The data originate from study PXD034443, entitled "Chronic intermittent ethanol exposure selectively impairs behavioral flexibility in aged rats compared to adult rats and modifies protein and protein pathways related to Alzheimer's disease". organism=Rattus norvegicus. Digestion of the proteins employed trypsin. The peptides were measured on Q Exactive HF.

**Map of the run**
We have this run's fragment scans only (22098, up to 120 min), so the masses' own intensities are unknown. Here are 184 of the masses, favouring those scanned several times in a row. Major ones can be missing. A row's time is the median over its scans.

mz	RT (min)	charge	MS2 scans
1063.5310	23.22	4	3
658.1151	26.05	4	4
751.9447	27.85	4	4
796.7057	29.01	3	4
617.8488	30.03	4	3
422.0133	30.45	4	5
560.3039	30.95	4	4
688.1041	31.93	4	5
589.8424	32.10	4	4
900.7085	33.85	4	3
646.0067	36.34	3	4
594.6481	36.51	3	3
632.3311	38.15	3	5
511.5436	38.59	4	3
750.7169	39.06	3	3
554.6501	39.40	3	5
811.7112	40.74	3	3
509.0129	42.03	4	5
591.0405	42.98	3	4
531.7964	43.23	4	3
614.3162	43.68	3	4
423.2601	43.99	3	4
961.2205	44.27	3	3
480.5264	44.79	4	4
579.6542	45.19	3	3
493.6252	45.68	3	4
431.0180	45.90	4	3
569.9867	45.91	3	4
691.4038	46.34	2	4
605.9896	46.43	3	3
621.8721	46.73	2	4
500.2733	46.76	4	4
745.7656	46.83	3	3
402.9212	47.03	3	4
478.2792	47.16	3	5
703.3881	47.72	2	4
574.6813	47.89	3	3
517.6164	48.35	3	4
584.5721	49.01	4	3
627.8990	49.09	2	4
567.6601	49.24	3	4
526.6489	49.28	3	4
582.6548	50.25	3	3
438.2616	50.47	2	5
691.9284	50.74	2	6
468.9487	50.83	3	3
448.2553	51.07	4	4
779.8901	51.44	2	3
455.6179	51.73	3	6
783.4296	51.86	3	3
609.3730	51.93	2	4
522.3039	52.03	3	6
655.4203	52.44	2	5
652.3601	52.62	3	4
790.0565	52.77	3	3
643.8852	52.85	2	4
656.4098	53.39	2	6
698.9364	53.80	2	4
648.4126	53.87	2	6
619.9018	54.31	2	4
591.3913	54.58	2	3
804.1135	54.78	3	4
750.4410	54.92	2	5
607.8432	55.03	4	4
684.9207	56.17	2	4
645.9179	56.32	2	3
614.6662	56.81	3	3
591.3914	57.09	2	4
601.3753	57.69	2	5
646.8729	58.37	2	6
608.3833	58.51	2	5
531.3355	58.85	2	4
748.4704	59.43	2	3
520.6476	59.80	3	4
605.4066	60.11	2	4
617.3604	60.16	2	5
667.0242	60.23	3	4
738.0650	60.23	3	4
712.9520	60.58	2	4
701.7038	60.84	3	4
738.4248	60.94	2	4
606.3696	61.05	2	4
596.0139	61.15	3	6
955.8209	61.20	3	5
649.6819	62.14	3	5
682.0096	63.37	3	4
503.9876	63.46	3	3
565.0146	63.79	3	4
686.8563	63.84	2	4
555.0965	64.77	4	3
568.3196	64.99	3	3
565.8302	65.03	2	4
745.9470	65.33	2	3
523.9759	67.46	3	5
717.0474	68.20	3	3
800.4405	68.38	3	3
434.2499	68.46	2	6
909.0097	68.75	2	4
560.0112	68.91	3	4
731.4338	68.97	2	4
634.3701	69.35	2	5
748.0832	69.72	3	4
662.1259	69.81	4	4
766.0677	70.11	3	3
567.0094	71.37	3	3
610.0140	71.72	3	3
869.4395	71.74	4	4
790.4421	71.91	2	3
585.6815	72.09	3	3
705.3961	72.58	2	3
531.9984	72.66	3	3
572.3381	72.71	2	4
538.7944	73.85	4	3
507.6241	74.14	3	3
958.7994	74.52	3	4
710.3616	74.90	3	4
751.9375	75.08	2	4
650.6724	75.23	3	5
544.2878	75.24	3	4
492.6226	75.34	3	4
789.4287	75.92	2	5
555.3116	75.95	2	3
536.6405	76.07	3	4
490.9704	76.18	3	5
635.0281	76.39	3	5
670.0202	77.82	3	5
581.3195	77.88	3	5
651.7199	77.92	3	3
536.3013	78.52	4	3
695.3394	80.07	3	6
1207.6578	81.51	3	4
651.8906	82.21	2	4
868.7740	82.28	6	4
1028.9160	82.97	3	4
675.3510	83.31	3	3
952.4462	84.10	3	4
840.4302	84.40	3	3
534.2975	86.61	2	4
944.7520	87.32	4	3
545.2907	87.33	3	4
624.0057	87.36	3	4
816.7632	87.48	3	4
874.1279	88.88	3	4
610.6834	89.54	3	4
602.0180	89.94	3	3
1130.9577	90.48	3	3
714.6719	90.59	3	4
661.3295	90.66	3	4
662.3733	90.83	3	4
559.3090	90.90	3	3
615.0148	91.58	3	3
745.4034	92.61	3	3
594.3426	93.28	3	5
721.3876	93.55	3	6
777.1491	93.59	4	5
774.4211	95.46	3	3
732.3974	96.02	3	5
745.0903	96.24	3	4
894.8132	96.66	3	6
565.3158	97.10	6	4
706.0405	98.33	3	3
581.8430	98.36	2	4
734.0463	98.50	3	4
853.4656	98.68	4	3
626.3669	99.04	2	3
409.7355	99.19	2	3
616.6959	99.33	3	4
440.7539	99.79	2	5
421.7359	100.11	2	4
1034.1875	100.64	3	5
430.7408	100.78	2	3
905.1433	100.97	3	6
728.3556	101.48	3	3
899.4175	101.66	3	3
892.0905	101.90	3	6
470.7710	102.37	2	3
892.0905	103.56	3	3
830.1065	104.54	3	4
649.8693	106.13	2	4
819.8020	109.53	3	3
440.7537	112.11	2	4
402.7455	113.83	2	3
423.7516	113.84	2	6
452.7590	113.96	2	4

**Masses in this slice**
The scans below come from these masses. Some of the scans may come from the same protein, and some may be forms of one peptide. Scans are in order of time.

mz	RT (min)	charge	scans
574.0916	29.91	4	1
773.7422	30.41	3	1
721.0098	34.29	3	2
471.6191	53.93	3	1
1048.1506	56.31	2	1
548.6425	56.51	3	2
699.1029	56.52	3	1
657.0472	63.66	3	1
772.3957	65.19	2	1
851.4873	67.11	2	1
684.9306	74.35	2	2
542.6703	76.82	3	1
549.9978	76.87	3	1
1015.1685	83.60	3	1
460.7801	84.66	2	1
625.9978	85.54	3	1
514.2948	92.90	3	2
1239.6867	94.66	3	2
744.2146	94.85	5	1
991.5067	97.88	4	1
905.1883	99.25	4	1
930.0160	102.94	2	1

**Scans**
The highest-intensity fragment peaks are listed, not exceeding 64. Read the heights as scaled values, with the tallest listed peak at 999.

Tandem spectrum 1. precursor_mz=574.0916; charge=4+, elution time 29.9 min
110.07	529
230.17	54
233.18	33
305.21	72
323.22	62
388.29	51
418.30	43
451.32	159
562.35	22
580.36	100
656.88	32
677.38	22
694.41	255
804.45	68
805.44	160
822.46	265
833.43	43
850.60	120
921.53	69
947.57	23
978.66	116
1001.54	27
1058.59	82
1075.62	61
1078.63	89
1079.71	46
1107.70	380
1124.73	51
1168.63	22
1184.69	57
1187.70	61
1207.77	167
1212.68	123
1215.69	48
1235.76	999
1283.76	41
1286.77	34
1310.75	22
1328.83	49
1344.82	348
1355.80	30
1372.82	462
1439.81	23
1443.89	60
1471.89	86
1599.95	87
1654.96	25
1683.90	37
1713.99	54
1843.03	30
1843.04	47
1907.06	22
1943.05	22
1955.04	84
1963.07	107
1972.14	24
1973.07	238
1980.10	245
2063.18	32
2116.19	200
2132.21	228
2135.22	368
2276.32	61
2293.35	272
Leading candidate: (tmtpro)-LK(tmtpro)QEQHVQNEK(tmtpro) (confidence 0.99)
Explained peaks: 110.07 = imm(H); 305.21 = whole tag; 418.30 = b1; 451.32 = y1; 562.35 = y2-18; 580.36 = y2; 677.38 = y3-17; 694.41 = y3; 804.45 = y4-18; 805.44 = y4-17; 822.46 = y4; 850.60 = b2; 921.53 = y5; 978.66 = b3; 1058.59 = y6; 1079.71 = a4; 1107.70 = b4; 1168.63 = y7-18; 1207.77 = a5; 1235.76 = b5; 1344.82 = a6; 1355.80 = b6-17; 1372.82 = b6; 1443.89 = a7; 1471.89 = b7; 1599.95 = b8; 1713.99 = b9; 1843.03 = b10; 2293.35 = precursor

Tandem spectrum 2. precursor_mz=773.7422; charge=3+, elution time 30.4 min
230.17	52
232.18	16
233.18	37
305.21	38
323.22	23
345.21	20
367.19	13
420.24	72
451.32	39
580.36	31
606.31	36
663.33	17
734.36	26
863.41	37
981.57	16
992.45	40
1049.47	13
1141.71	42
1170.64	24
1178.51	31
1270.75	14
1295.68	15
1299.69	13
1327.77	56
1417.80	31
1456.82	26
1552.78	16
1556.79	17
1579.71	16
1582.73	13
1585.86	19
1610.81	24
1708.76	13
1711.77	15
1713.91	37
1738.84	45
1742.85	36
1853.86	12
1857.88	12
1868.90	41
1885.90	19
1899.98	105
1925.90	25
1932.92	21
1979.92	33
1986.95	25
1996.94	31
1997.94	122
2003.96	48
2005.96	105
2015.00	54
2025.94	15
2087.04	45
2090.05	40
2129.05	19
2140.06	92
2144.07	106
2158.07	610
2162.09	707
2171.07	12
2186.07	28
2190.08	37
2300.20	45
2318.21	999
Leading candidate: (tmtpro)-DGEGAEEGEK(tmtpro)EEK(tmtpro) (confidence 0.99)
Explained peaks: 305.21 = whole tag; 420.24 = b1; 451.32 = y1; 580.36 = y2; 606.31 = b3; 663.33 = b4; 734.36 = b5; 863.41 = b6; 992.45 = b7; 1049.47 = b8; 1141.71 = y4; 1178.51 = b9; 1270.75 = y5; 1327.77 = y6; 1456.82 = y7; 1585.86 = y8; 1610.81 = b10; 1713.91 = y10; 1868.90 = b12; 1899.98 = y12

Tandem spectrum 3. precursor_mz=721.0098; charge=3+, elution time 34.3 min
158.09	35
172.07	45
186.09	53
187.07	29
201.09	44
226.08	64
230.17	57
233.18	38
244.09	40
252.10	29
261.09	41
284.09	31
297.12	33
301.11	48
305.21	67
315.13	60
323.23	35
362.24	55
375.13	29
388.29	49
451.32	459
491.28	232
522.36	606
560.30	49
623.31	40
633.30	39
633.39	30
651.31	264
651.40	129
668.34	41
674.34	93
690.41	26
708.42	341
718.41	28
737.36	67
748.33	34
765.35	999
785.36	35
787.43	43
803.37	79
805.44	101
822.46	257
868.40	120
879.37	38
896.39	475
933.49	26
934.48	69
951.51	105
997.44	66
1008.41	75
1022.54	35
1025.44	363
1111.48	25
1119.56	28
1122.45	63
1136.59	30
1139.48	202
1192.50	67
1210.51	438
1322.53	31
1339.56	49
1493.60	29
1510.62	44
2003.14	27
Leading candidate: (tmtpro)-GEC(cam)NMENAENGEAK(tmtpro) (confidence 0.99)
Explained peaks: 158.09 = int(NA-28); 172.07 = int(NG); 186.09 = int(NA); 187.07 = int(GE); 201.09 = int(AE); 226.08 = int(EN-18); 244.09 = int(EN); 261.09 = int(ME); 297.12 = int(ENA-18); 301.11 = int(ENG); 305.21 = whole tag; 315.13 = int(ENA); 362.24 = b1; 375.13 = int(NME); 451.32 = y1; 491.28 = b2; 522.36 = y2; 623.31 = a3; 633.30 = b3-18; 633.39 = y3-18; 651.31 = b3; 651.40 = y3; 690.41 = y4-18; 708.42 = y4; 737.36 = a4; 748.33 = b4-17; 765.35 = b4; 805.44 = y5-17; 822.46 = y5; 868.40 = a5; 879.37 = b5-17; 896.39 = b5; 933.49 = y6-18; 934.48 = y6-17; 951.51 = y6; 997.44 = a6; 1008.41 = b6-17; 1022.54 = y7; 1025.44 = b6; 1111.48 = a7; 1119.56 = y8-17; 1122.45 = b7-17; 1136.59 = y8; 1139.48 = b7; 1192.50 = b8-18; 1210.51 = b8; 1322.53 = b9-17; 1339.56 = b9; 1493.60 = b11-17; 1510.62 = b11

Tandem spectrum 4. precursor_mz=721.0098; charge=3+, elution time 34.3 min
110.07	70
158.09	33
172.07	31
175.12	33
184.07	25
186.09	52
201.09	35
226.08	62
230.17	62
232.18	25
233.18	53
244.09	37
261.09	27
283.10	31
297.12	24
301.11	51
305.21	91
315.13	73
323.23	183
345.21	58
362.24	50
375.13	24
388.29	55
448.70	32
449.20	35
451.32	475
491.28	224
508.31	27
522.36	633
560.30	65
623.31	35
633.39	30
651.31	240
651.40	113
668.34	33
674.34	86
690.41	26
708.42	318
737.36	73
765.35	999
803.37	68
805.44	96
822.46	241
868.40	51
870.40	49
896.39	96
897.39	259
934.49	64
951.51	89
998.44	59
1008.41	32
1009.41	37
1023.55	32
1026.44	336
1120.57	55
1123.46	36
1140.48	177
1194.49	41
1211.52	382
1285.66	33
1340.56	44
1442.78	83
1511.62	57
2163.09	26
The same precursor as scan 3 and at about the same time. The peaks in common include that scan's b4, b5, y1, y2, y3, y4, y5 and y6.
Leading candidate: (tmtpro)-GEC(cam)NMENAENGEAK(tmtpro) (confidence 0.99)
Explained peaks: 158.09 = int(NA-28); 172.07 = int(NG); 186.09 = int(NA); 201.09 = int(AE); 226.08 = int(EN-18); 244.09 = int(EN); 261.09 = int(ME); 283.10 = int(ENG-18); 297.12 = int(ENA-18); 301.11 = int(ENG); 305.21 = whole tag; 315.13 = int(ENA); 362.24 = b1; 375.13 = int(NME); 451.32 = y1; 491.28 = b2; 522.36 = y2; 623.31 = a3; 633.39 = y3-18; 651.31 = b3; 651.40 = y3; 690.41 = y4-18; 708.42 = y4; 737.36 = a4; 765.35 = b4; 805.44 = y5-17; 822.46 = y5; 868.40 = a5; 896.39 = b5; 934.49 = y6-17; 951.51 = y6; 1008.41 = b6-17; 1009.41 = b6-17+i

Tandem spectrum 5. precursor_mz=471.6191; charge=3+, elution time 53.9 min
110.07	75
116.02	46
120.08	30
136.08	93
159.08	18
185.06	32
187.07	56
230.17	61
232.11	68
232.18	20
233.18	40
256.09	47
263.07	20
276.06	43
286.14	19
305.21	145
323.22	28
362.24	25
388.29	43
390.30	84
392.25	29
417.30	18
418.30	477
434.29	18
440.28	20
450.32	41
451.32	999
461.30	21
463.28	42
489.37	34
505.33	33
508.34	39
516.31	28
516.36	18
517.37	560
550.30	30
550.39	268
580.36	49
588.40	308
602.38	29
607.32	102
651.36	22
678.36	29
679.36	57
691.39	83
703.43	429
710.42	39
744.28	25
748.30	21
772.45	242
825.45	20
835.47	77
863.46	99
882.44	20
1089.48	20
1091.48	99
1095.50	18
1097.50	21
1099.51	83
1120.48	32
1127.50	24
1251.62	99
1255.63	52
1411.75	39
Leading candidate: (tmtpro)-LVADC(cam)VK(tmtpro) (confidence 0.99)
Explained peaks: 159.08 = int(AD-28); 187.07 = int(AD); 276.06 = int(DC(cam)); 286.14 = int(VAD); 305.21 = whole tag; 390.30 = a1; 418.30 = b1; 434.29 = y1-17; 451.32 = y1; 489.37 = a2; 517.37 = b2; 550.39 = y2; 588.40 = b3; 703.43 = b4; 710.42 = y3; 825.45 = y4; 835.47 = a5; 863.46 = b5

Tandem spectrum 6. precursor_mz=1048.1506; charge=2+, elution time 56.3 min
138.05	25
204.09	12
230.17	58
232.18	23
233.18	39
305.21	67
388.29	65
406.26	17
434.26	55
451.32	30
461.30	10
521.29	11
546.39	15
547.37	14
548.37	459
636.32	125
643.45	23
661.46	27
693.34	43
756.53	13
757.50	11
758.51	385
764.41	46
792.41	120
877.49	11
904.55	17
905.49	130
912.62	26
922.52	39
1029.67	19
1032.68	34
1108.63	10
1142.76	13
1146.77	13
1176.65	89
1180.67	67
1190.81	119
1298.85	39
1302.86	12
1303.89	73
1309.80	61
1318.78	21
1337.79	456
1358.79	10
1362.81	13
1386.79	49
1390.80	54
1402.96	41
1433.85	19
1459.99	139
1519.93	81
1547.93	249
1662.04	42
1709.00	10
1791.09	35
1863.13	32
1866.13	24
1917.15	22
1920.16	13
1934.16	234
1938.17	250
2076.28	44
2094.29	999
Leading candidate: (tmtpro)-ESDGVLK(tmtpro)PLPK(tmtpro) (confidence 0.99)
Explained peaks: 305.21 = whole tag; 406.26 = a1; 434.26 = b1; 451.32 = y1; 521.29 = b2; 546.39 = int(LK(tmtpro)); 548.37 = y2; 636.32 = b3; 643.45 = y3-18; 661.46 = y3; 693.34 = b4; 756.53 = int(LK(tmtpro)PL); 758.51 = y4; 764.41 = a5; 792.41 = b5; 877.49 = a6; 905.49 = b6; 1190.81 = y5; 1303.89 = y6; 1309.80 = a7; 1337.79 = b7; 1402.96 = y7; 1459.99 = y8; 1519.93 = a9; 1547.93 = b9; 1662.04 = y10

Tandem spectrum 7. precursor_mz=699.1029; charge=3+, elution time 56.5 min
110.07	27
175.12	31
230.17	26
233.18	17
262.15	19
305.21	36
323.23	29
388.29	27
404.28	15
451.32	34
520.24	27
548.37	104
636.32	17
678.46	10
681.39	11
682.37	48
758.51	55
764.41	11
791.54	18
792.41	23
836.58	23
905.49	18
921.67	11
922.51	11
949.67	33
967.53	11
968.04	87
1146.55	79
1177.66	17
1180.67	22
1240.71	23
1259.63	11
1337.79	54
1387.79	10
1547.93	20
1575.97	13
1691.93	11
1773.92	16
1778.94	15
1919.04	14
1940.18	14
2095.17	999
The same neutral mass as scan 6, in a different charge state and at about the same time. Recurring here: scan 6's b3, b5, b6, b7, b9, y1, y2 and y4.
Leading candidate: (tmtpro)-ESDGVLK(tmtpro)PLPK(tmtpro) (confidence 0.99)
Explained peaks: 305.21 = whole tag; 451.32 = y1; 548.37 = y2; 636.32 = b3; 758.51 = y4; 764.41 = a5; 792.41 = b5; 905.49 = b6; 1337.79 = b7; 1547.93 = b9

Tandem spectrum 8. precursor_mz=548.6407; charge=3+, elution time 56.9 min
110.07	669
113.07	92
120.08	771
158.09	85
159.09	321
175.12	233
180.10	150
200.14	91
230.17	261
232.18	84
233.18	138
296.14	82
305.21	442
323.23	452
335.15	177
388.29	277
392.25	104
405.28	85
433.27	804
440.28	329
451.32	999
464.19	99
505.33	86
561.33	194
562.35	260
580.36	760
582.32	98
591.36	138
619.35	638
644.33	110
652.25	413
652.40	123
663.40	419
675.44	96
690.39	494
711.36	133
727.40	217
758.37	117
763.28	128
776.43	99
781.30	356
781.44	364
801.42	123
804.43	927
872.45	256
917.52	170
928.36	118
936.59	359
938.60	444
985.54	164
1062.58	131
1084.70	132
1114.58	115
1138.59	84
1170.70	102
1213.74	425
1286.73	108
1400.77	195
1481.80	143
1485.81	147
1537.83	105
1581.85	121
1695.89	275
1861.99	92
Leading candidate: (tmtpro)-QWANLM(ox)EK(tmtpro) (confidence 0.99)
Explained peaks: 159.09 = imm(W); 305.21 = whole tag; 405.28 = a1; 433.27 = b1; 451.32 = y1; 562.35 = y2-18; 580.36 = y2; 591.36 = a2; 619.35 = b2; 663.40 = y3-64; 690.39 = b3; 727.40 = y3; 776.43 = a4; 804.43 = b4; 917.52 = b5

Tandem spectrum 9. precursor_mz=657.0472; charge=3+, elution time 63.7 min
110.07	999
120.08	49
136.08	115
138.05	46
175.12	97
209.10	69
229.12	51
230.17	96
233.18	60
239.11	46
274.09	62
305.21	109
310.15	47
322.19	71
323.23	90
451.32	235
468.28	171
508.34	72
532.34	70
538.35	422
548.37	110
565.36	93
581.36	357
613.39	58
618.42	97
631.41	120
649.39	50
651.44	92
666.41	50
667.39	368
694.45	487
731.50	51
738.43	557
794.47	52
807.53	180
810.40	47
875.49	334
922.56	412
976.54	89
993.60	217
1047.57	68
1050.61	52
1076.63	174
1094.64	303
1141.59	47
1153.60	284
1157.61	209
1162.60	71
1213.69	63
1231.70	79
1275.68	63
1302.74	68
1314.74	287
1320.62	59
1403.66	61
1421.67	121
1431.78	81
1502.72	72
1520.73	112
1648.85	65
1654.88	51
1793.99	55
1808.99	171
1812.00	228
Leading candidate: (tmtpro)-YLILN(deam)ATHAESK(tmtpro) (confidence 0.99)
Explained peaks: 110.07 = imm(H); 136.08 = imm(Y); 209.10 = int(HA); 229.12 = int(LN(deam)); 239.11 = int(TH); 305.21 = whole tag; 310.15 = int(ATH); 451.32 = y1; 468.28 = b1; 538.35 = y2; 581.36 = b2; 649.39 = y3-18; 667.39 = y3; 694.45 = b3; 738.43 = y4; 807.53 = b4; 875.49 = y5; 922.56 = b5; 976.54 = y6; 993.60 = b6; 1047.57 = y7; 1076.63 = b7-18; 1094.64 = b7; 1162.60 = y8; 1213.69 = b8-18; 1231.70 = b8; 1275.68 = y9; 1302.74 = b9; 1431.78 = b10

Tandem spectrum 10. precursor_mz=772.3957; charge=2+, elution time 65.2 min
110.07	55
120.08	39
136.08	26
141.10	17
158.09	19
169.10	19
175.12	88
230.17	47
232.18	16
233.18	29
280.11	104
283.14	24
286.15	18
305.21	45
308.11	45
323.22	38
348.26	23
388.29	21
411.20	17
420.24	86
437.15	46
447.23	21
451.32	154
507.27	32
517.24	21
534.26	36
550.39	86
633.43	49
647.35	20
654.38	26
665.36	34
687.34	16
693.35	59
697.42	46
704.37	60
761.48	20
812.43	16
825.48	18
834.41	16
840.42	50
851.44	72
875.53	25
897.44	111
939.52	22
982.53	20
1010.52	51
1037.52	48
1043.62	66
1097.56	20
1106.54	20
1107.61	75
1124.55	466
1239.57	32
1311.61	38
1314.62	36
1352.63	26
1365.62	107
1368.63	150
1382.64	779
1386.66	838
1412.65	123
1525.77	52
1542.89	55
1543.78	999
Leading candidate: (tmtpro)-N(deam)SWFGISGSQR (confidence 0.99)
Explained peaks: 120.08 = imm(F); 158.09 = y1-17; 175.12 = y1; 286.15 = y2-17; 305.21 = whole tag; 420.24 = b1; 447.23 = y4; 507.27 = b2; 517.24 = y5-17; 534.26 = y5; 647.35 = y6; 665.36 = a3; 687.34 = y7-17; 693.35 = b3; 704.37 = y7; 812.43 = a4; 834.41 = y8-17; 840.42 = b4; 851.44 = y8; 897.44 = b5; 982.53 = a6; 1010.52 = b6; 1037.52 = y9; 1097.56 = b7; 1106.54 = y10-18; 1124.55 = y10; 1543.78 = precursor

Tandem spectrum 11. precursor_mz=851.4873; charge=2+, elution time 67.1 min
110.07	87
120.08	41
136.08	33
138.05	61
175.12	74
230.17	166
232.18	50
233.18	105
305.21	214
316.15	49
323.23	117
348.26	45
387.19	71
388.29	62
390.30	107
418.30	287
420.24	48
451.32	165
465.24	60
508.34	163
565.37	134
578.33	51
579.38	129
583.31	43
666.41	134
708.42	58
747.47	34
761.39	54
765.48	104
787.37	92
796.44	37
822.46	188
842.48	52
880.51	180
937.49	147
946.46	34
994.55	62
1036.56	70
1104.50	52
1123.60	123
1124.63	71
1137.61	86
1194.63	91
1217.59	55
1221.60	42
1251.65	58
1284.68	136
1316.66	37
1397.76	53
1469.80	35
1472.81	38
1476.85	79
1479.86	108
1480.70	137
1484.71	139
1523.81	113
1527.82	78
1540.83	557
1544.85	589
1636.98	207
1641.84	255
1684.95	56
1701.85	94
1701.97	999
Leading candidate: (tmtpro)-LFTVDNEAGK(tmtpro) (confidence 0.99)
Explained peaks: 120.08 = imm(F); 305.21 = whole tag; 316.15 = int(TVD); 390.30 = a1; 418.30 = b1; 451.32 = y1; 508.34 = y2; 565.37 = b2; 579.38 = y3; 666.41 = b3; 708.42 = y4; 747.47 = b4-18; 765.48 = b4; 822.46 = y5; 842.48 = precursor-18^2; 880.51 = b5; 937.49 = y6; 994.55 = b6; 1036.56 = y7; 1123.60 = b7; 1137.61 = y8; 1194.63 = b8; 1251.65 = b9; 1284.68 = y9; 1701.97 = precursor

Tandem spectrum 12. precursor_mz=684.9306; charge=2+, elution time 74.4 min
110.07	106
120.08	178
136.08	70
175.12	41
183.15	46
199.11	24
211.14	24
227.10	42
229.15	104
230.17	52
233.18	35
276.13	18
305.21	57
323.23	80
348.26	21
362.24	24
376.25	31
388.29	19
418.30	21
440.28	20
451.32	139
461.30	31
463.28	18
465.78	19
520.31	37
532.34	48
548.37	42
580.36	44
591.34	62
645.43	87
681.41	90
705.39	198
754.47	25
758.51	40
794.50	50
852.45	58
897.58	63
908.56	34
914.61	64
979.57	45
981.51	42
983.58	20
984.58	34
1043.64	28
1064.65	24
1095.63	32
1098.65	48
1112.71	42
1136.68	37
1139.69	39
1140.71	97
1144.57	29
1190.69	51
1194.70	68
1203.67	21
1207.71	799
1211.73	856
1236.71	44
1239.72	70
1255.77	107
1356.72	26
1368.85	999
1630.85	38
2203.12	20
Leading candidate: (tmtpro)-GVALLRPEPL (confidence 0.85)
Explained peaks: 211.14 = y2-18; 229.15 = y2; 305.21 = whole tag; 362.24 = b1; 461.30 = b2; 532.34 = b3; 645.43 = b4; 758.51 = b5; 897.58 = b6-17; 908.56 = y8; 914.61 = b6; 1112.71 = a8; 1140.71 = b8; 1368.85 = precursor

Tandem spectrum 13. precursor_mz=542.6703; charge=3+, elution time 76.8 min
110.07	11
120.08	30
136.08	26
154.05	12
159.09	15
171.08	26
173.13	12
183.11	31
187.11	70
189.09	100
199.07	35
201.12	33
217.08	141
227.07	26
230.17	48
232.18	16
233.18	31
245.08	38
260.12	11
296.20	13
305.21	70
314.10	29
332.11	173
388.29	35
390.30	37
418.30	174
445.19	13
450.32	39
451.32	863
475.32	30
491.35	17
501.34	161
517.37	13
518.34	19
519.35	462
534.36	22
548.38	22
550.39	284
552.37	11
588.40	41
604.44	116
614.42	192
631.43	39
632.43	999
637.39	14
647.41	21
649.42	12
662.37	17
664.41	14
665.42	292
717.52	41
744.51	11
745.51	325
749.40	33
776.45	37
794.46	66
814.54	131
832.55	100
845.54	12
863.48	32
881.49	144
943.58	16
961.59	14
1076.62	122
Leading candidate: (tmtpro)-LTLISEDVK(tmtpro) (confidence 0.99)
Explained peaks: 173.13 = int(IS-28); 183.11 = int(IS-18); 189.09 = int(SE-28); 199.07 = int(SE-18); 201.12 = int(IS); 217.08 = int(SE); 227.07 = int(ED-18); 245.08 = int(ED); 305.21 = whole tag; 314.10 = int(SED-18); 332.11 = int(SED); 390.30 = a1; 418.30 = b1; 445.19 = int(ISED); 451.32 = y1; 491.35 = a2; 501.34 = b2-18; 519.35 = b2; 550.39 = y2; 604.44 = a3; 614.42 = b3-18; 632.43 = b3; 647.41 = y3-18; 665.42 = y3; 717.52 = a4; 745.51 = b4; 776.45 = y4-18; 794.46 = y4; 814.54 = b5-18; 832.55 = b5; 863.48 = y5-18; 881.49 = y5; 943.58 = b6-18; 961.59 = b6; 1076.62 = b7

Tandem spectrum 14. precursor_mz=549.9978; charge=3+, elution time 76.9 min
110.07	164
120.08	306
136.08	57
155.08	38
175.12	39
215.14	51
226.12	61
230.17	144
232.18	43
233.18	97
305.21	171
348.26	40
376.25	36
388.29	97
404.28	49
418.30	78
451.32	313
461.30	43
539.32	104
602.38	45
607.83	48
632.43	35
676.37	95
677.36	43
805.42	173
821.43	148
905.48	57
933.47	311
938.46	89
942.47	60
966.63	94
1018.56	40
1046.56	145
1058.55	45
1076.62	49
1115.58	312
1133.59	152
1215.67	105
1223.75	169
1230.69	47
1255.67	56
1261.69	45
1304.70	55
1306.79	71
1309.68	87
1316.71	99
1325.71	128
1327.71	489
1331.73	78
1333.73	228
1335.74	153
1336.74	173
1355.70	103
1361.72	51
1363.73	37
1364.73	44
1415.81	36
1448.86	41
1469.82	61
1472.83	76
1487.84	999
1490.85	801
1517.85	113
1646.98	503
Leading candidate: no confident match

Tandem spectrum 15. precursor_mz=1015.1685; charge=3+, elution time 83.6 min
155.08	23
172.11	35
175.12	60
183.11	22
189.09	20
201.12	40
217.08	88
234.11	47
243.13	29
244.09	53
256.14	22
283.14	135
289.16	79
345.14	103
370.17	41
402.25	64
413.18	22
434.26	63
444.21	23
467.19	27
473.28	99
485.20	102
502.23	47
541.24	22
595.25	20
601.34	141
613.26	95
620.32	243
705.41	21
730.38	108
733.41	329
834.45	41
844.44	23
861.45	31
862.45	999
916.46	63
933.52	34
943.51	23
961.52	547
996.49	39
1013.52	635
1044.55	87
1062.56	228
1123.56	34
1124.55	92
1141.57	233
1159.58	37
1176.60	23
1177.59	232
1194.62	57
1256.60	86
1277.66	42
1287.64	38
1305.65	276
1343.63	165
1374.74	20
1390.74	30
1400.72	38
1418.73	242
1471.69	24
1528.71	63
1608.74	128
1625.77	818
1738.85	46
Leading candidate: (tmtpro)-EGELEVTDQLPGQSDQPWEQALNR (confidence 0.99)
Explained peaks: 155.08 = int(PG); 175.12 = y1; 183.11 = int(VT-18); 189.09 = int(TD-28); 201.12 = int(VT); 217.08 = int(TD); 243.13 = int(EL); 244.09 = int(DQ); 283.14 = int(PGQ); 289.16 = y2; 345.14 = int(TDQ); 370.17 = int(PGQS); 402.25 = y3; 413.18 = int(PWE); 434.26 = b1; 444.21 = int(VTDQ); 473.28 = y4; 485.20 = int(PGQSD); 541.24 = int(QPWE); 601.34 = y5; 613.26 = int(PGQSDQ); 620.32 = b3; 705.41 = a4; 730.38 = y6; 733.41 = b4; 834.45 = a5; 844.44 = b5-18; 862.45 = b5; 916.46 = y7; 933.52 = a6; 943.51 = b6-18; 961.52 = b6; 996.49 = y8-17; 1013.52 = y8; 1044.55 = b7-18; 1062.56 = b7; 1123.56 = y9-18; 1124.55 = y9-17; 1141.57 = y9; 1159.58 = b8-18; 1177.59 = b8; 1256.60 = y10; 1277.66 = a9; 1287.64 = b9-18; 1305.65 = b9; 1343.63 = y11; 1390.74 = a10; 1400.72 = b10-18; 1418.73 = b10; 1471.69 = y12; 1528.71 = y13; 1608.74 = y14-17; 1625.77 = y14; 1738.85 = y15

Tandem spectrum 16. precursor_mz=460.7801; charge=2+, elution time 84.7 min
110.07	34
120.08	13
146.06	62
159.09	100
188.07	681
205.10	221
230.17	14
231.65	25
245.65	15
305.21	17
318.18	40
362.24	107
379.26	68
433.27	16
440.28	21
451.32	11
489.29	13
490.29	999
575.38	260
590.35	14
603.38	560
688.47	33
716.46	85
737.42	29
Leading candidate: unassigned

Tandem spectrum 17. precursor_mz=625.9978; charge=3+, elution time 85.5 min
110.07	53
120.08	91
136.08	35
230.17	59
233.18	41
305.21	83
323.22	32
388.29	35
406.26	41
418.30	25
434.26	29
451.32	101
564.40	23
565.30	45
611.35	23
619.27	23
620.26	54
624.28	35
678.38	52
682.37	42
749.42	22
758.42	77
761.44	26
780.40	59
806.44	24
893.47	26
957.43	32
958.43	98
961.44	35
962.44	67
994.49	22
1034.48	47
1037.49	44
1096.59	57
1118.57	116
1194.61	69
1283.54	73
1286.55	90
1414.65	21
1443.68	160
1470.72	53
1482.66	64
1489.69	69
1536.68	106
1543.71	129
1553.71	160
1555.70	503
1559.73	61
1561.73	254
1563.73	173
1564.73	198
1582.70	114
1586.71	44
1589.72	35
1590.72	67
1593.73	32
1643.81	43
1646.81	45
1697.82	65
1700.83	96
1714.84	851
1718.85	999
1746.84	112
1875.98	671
Leading candidate: (tmtpro)-TFESLVDFC(cam)K(tmtpro) + a sodium ion in place of a proton (+21.982 Da) (site open) (confidence 0.40)
Explained peaks: 120.08 = imm(F); 305.21 = whole tag; 406.26 = b1; 451.32 = y1; 611.35 = y2; 682.37 = b3; 758.42 = y3; 994.49 = y5; 1118.57 = b7; 1194.61 = y7; 1470.72 = y9; 1875.98 = precursor

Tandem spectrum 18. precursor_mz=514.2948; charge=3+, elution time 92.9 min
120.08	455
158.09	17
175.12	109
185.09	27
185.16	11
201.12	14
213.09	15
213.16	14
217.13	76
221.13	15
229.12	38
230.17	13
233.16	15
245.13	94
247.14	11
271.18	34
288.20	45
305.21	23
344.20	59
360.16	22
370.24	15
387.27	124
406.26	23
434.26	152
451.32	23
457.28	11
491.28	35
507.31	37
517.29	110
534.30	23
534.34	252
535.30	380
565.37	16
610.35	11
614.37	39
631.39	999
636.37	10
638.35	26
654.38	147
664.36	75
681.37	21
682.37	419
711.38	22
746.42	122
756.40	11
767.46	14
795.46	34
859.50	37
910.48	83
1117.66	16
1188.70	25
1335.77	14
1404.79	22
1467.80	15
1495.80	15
Leading candidate: (tmtpro)-ETFLDPFVLR (confidence 0.99)
Explained peaks: 120.08 = imm(F); 158.09 = y1-17; 175.12 = y1; 185.09 = int(DP-28); 185.16 = int(VL-28); 201.12 = int(LD-28); 213.09 = int(DP); 213.16 = int(VL); 217.13 = int(PF-28); 229.12 = int(LD); 245.13 = int(PF); 247.14 = int(FV); 271.18 = y2-17; 288.20 = y2; 305.21 = whole tag; 344.20 = int(PFV); 360.16 = int(DPF); 370.24 = y3-17; 387.27 = y3; 406.26 = a1; 434.26 = b1; 457.28 = int(PFVL); 507.31 = a2; 517.29 = b2-18; 534.34 = y4; 535.30 = b2; 614.37 = y5-17; 631.39 = y5; 654.38 = a3; 664.36 = b3-18; 682.37 = b3; 746.42 = y6; 767.46 = a4; 795.46 = b4; 859.50 = y7; 910.48 = b5

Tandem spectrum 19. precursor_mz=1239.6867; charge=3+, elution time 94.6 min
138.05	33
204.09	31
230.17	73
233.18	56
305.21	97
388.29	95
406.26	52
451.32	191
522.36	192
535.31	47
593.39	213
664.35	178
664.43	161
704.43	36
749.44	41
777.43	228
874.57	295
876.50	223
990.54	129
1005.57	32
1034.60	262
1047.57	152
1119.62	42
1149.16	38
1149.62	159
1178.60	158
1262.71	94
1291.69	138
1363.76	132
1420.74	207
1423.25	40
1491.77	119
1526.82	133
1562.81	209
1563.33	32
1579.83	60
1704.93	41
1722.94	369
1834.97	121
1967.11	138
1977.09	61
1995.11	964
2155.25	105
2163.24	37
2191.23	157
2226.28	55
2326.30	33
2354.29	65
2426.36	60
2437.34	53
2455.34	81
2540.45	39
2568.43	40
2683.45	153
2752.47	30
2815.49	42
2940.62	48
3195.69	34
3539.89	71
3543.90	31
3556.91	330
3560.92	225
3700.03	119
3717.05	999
Leading candidate: (tmtpro)-TEEIVNGMIEAAK(tmtpro)PVYTLDC(cam)PLAAAK(tmtpro) (confidence 0.99)
Explained peaks: 305.21 = whole tag; 406.26 = b1; 451.32 = y1; 522.36 = y2; 535.31 = b2; 593.39 = y3; 664.35 = b3; 664.43 = y4; 704.43 = int(EAAK(tmtpro)); 749.44 = a4; 777.43 = b4; 874.57 = y6; 876.50 = b5; 990.54 = b6; 1034.60 = y7; 1047.57 = b7; 1149.16 = y16^2; 1149.62 = y8; 1178.60 = b8; 1262.71 = y9; 1291.69 = b9; 1363.76 = y10; 1420.74 = b10; 1491.77 = b11; 1526.82 = y11; 1562.81 = b12; 1704.93 = y13-18; 1722.94 = y13; 1967.11 = a13; 1977.09 = b13-18; 1995.11 = b13; 2155.25 = y14; 2163.24 = a15; 2191.23 = b15; 2226.28 = y15; 2326.30 = a16; 2354.29 = b16; 2426.36 = y17; 2437.34 = b17-18; 2455.34 = b17; 2568.43 = b18; 2683.45 = b19; 2940.62 = y22; 3195.69 = b24; 3717.05 = precursor

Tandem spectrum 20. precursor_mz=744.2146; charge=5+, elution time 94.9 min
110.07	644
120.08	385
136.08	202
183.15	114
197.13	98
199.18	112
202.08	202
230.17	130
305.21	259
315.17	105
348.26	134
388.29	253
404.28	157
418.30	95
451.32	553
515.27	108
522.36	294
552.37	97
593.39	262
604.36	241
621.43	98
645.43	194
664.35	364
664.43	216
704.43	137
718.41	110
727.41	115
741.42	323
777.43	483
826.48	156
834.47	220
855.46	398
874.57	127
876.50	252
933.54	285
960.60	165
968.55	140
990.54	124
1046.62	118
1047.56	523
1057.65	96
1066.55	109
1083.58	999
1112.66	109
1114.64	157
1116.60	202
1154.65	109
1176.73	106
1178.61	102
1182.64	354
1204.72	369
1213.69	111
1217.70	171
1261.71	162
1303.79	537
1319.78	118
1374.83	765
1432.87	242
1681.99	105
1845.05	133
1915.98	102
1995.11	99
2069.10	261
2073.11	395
The same neutral mass as scan 19, in a different charge state and at about the same time. Recurring here: that scan's b7, b8, b13, y1, y2, y3, y4 and y6.
Leading candidate: (tmtpro)-TEEIVNGMIEAAK(tmtpro)PVYTLDC(cam)PLAAAK(tmtpro) (confidence 0.99)
Explained peaks: 136.08 = imm(Y); 305.21 = whole tag; 451.32 = y1; 522.36 = y2; 593.39 = y3; 664.35 = b3; 664.43 = y4; 704.43 = int(EAAK(tmtpro)); 777.43 = b4; 874.57 = y6; 876.50 = b5; 990.54 = b6; 1047.56 = b7; 1178.61 = b8; 1213.69 = y17^2; 1261.71 = y18-17^2; 1995.11 = b13

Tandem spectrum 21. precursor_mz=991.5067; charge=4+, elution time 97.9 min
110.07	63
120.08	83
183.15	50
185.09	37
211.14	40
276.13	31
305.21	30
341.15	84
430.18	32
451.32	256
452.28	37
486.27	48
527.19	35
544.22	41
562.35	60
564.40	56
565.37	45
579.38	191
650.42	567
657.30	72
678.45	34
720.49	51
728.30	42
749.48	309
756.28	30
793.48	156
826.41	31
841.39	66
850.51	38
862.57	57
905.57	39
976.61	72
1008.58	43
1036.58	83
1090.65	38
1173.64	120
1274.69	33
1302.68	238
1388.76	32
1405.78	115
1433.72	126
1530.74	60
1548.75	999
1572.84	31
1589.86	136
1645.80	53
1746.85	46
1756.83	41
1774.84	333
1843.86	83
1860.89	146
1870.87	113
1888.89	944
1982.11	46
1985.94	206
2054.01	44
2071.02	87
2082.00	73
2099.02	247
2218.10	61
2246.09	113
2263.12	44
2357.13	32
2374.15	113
Leading candidate: (tmtpro)-FILDGWHEMDPENPLFQPSPSMNNLVAQK(tmtpro) (confidence 0.99)
Explained peaks: 110.07 = imm(H); 120.08 = imm(F); 183.15 = int(PL-28); 185.09 = int(PS); 211.14 = int(PL); 276.13 = int(FQ); 305.21 = whole tag; 341.15 = int(PEN); 430.18 = int(PSMN); 451.32 = y1; 452.28 = b1; 486.27 = int(PLFQ); 544.22 = int(PSMNN); 562.35 = y2-17; 565.37 = b2; 579.38 = y2; 650.42 = y3; 657.30 = int(PSMNNL); 678.45 = b3; 749.48 = y4; 793.48 = b4; 850.51 = b5; 862.57 = y5; 976.61 = y6; 1008.58 = a6; 1036.58 = b6; 1090.65 = y7; 1173.64 = b7; 1274.69 = a8; 1302.68 = b8; 1388.76 = y10-17; 1405.78 = y10; 1433.72 = b9; 1530.74 = b10-18; 1548.75 = b10; 1572.84 = y12-17; 1589.86 = y12; 1645.80 = b11; 1746.85 = a12; 1774.84 = b12; 1860.89 = a13; 1870.87 = b13-18; 1888.89 = b13; 1985.94 = b14; 2071.02 = a15; 2082.00 = b15-17; 2099.02 = b15; 2218.10 = a16; 2246.09 = b16; 2357.13 = b17-17; 2374.15 = b17

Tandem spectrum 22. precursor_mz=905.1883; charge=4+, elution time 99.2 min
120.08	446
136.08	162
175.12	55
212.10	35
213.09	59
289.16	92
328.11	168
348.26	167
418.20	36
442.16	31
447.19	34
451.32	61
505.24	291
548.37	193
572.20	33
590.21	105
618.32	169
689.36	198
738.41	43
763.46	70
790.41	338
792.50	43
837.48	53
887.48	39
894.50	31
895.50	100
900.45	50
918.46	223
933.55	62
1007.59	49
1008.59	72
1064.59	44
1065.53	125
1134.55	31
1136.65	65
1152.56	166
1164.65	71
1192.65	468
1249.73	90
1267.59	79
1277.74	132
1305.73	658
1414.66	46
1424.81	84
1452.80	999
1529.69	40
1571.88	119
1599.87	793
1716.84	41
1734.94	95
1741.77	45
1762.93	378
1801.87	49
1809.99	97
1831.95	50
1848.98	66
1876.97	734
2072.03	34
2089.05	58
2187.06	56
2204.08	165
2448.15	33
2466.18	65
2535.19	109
Leading candidate: (tmtpro)-RFPVEMQIFFYNPDDFDSFQTAISENR (confidence 0.99)
Explained peaks: 120.08 = imm(F); 136.08 = imm(Y); 175.12 = y1; 212.10 = int(NP); 213.09 = int(PD); 289.16 = y2; 328.11 = int(PDD); 418.20 = y3; 442.16 = int(NPDD); 505.24 = y4; 590.21 = int(PDDFD); 618.32 = y5; 689.36 = y6; 790.41 = y7; 900.45 = y8-18; 918.46 = y8; 933.55 = b5; 1064.59 = b6; 1065.53 = y9; 1134.55 = y10-18; 1152.56 = y10; 1164.65 = a7; 1192.65 = b7; 1267.59 = y11; 1277.74 = a8; 1305.73 = b8; 1414.66 = y12; 1424.81 = a9; 1452.80 = b9; 1529.69 = y13; 1571.88 = a10; 1599.87 = b10; 1734.94 = a11; 1741.77 = y15; 1762.93 = b11; 1848.98 = a12; 1876.97 = b12; 2072.03 = b14-17; 2089.05 = b14; 2187.06 = b15-17; 2204.08 = b15; 2448.15 = b17-18; 2466.18 = b17; 2535.19 = b18-18
Probable second peptide in the scan: (tmtpro)-FTANVGIQIVGDDLTVTNPK(tmtpro)/3 at m/z 904.18, with 451.32 = y1; 548.37 = y2; 738.41 = b4; 763.46 = y4; 837.48 = b5; 894.50 = b6; 1007.59 = b7

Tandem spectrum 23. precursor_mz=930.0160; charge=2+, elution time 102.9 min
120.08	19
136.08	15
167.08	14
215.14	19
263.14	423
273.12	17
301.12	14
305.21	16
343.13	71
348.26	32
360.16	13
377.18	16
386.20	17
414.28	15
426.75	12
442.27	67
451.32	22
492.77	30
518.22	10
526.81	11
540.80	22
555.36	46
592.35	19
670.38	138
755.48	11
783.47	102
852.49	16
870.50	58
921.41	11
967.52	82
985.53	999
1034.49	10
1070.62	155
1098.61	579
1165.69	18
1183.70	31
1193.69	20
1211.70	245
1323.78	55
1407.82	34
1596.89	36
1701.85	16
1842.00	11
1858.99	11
Leading candidate: (tmtpro)-HLDLSDLILTGNPF (confidence 0.99)
Explained peaks: 120.08 = imm(F); 215.14 = int(LT); 263.14 = y2; 273.12 = int(TGN); 305.21 = whole tag; 360.16 = y3-17; 377.18 = y3; 386.20 = int(LTGN); 414.28 = a1; 442.27 = b1; 518.22 = y5-17; 540.80 = b7-18^2; 555.36 = b2; 670.38 = b3; 755.48 = a4; 783.47 = b4; 852.49 = b5-18; 870.50 = b5; 967.52 = b6-18; 985.53 = b6; 1070.62 = a7; 1098.61 = b7; 1183.70 = a8; 1193.69 = b8-18; 1211.70 = b8; 1407.82 = b10-18; 1596.89 = b12

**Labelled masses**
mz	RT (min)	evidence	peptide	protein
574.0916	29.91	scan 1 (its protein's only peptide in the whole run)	(tmtpro)-LK(tmtpro)QEQHVQNEK(tmtpro)	Prkx (rests on one peptide)
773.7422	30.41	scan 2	(tmtpro)-DGEGAEEGEK(tmtpro)EEK(tmtpro)	Ptprg
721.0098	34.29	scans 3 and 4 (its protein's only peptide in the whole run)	(tmtpro)-GEC(cam)NMENAENGEAK(tmtpro)	Hmgn5 (rests on one peptide)
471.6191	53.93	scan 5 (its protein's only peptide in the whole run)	(tmtpro)-LVADC(cam)VK(tmtpro)	Raf1 (rests on one peptide)
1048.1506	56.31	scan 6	(tmtpro)-ESDGVLK(tmtpro)PLPK(tmtpro)	Aars1
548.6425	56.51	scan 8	(tmtpro)-QWANLM(ox)EK(tmtpro)	Apoe
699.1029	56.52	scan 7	(tmtpro)-ESDGVLK(tmtpro)PLPK(tmtpro)	Aars1
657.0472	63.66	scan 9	(tmtpro)-YLILN(deam)ATHAESK(tmtpro)	Ywhab
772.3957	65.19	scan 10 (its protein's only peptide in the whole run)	(tmtpro)-N(deam)SWFGISGSQR	Htra2 (rests on one peptide)
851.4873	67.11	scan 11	(tmtpro)-LFTVDNEAGK(tmtpro)	Aars1
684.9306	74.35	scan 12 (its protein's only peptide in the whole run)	(tmtpro)-GVALLRPEPL	Abhd16a (rests on one peptide)
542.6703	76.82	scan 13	(tmtpro)-LTLISEDVK(tmtpro)	Ptpn1
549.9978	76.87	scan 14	unlabelled	-
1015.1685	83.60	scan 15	(tmtpro)-EGELEVTDQLPGQSDQPWEQALNR	Apoe
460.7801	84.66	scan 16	unlabelled	-
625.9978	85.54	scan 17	(tmtpro)-TFESLVDFC(cam)K(tmtpro) and a sodium ion in place of a proton (+21.982 Da), position not fixed by the fragments (only a guess)	Hadh, if the peptide is right
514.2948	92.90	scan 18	(tmtpro)-ETFLDPFVLR	Ptprg
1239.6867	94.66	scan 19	(tmtpro)-TEEIVNGMIEAAK(tmtpro)PVYTLDC(cam)PLAAAK(tmtpro)	Aars1
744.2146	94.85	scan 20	(tmtpro)-TEEIVNGMIEAAK(tmtpro)PVYTLDC(cam)PLAAAK(tmtpro)	Aars1
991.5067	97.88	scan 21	(tmtpro)-FILDGWHEMDPENPLFQPSPSMNNLVAQK(tmtpro)	Hadh
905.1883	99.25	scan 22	(tmtpro)-RFPVEMQIFFYNPDDFDSFQTAISENR	Ptprg
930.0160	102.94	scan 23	(tmtpro)-HLDLSDLILTGNPF	Ntrk2

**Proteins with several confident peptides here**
- Scans 2, 18 and 22: 3 peptides of Receptor-type tyrosine-protein phosphatase gamma (Ptprg, F1LP13). These scans cover residues 169-195, 230-239 and 573-585 of its 1442 residues.
- Scans 6, 7, 11, 19 and 20: 3 peptides of Alanine--tRNA ligase, cytoplasmic (Aars1, P50475). These scans cover residues 225-235, 652-677 and 889-898 of its 968 residues.
- Scans 8 and 15: 2 peptides of Apolipoprotein E (Apoe, P02650). These scans cover residues 19-42 and 285-292 of its 312 residues.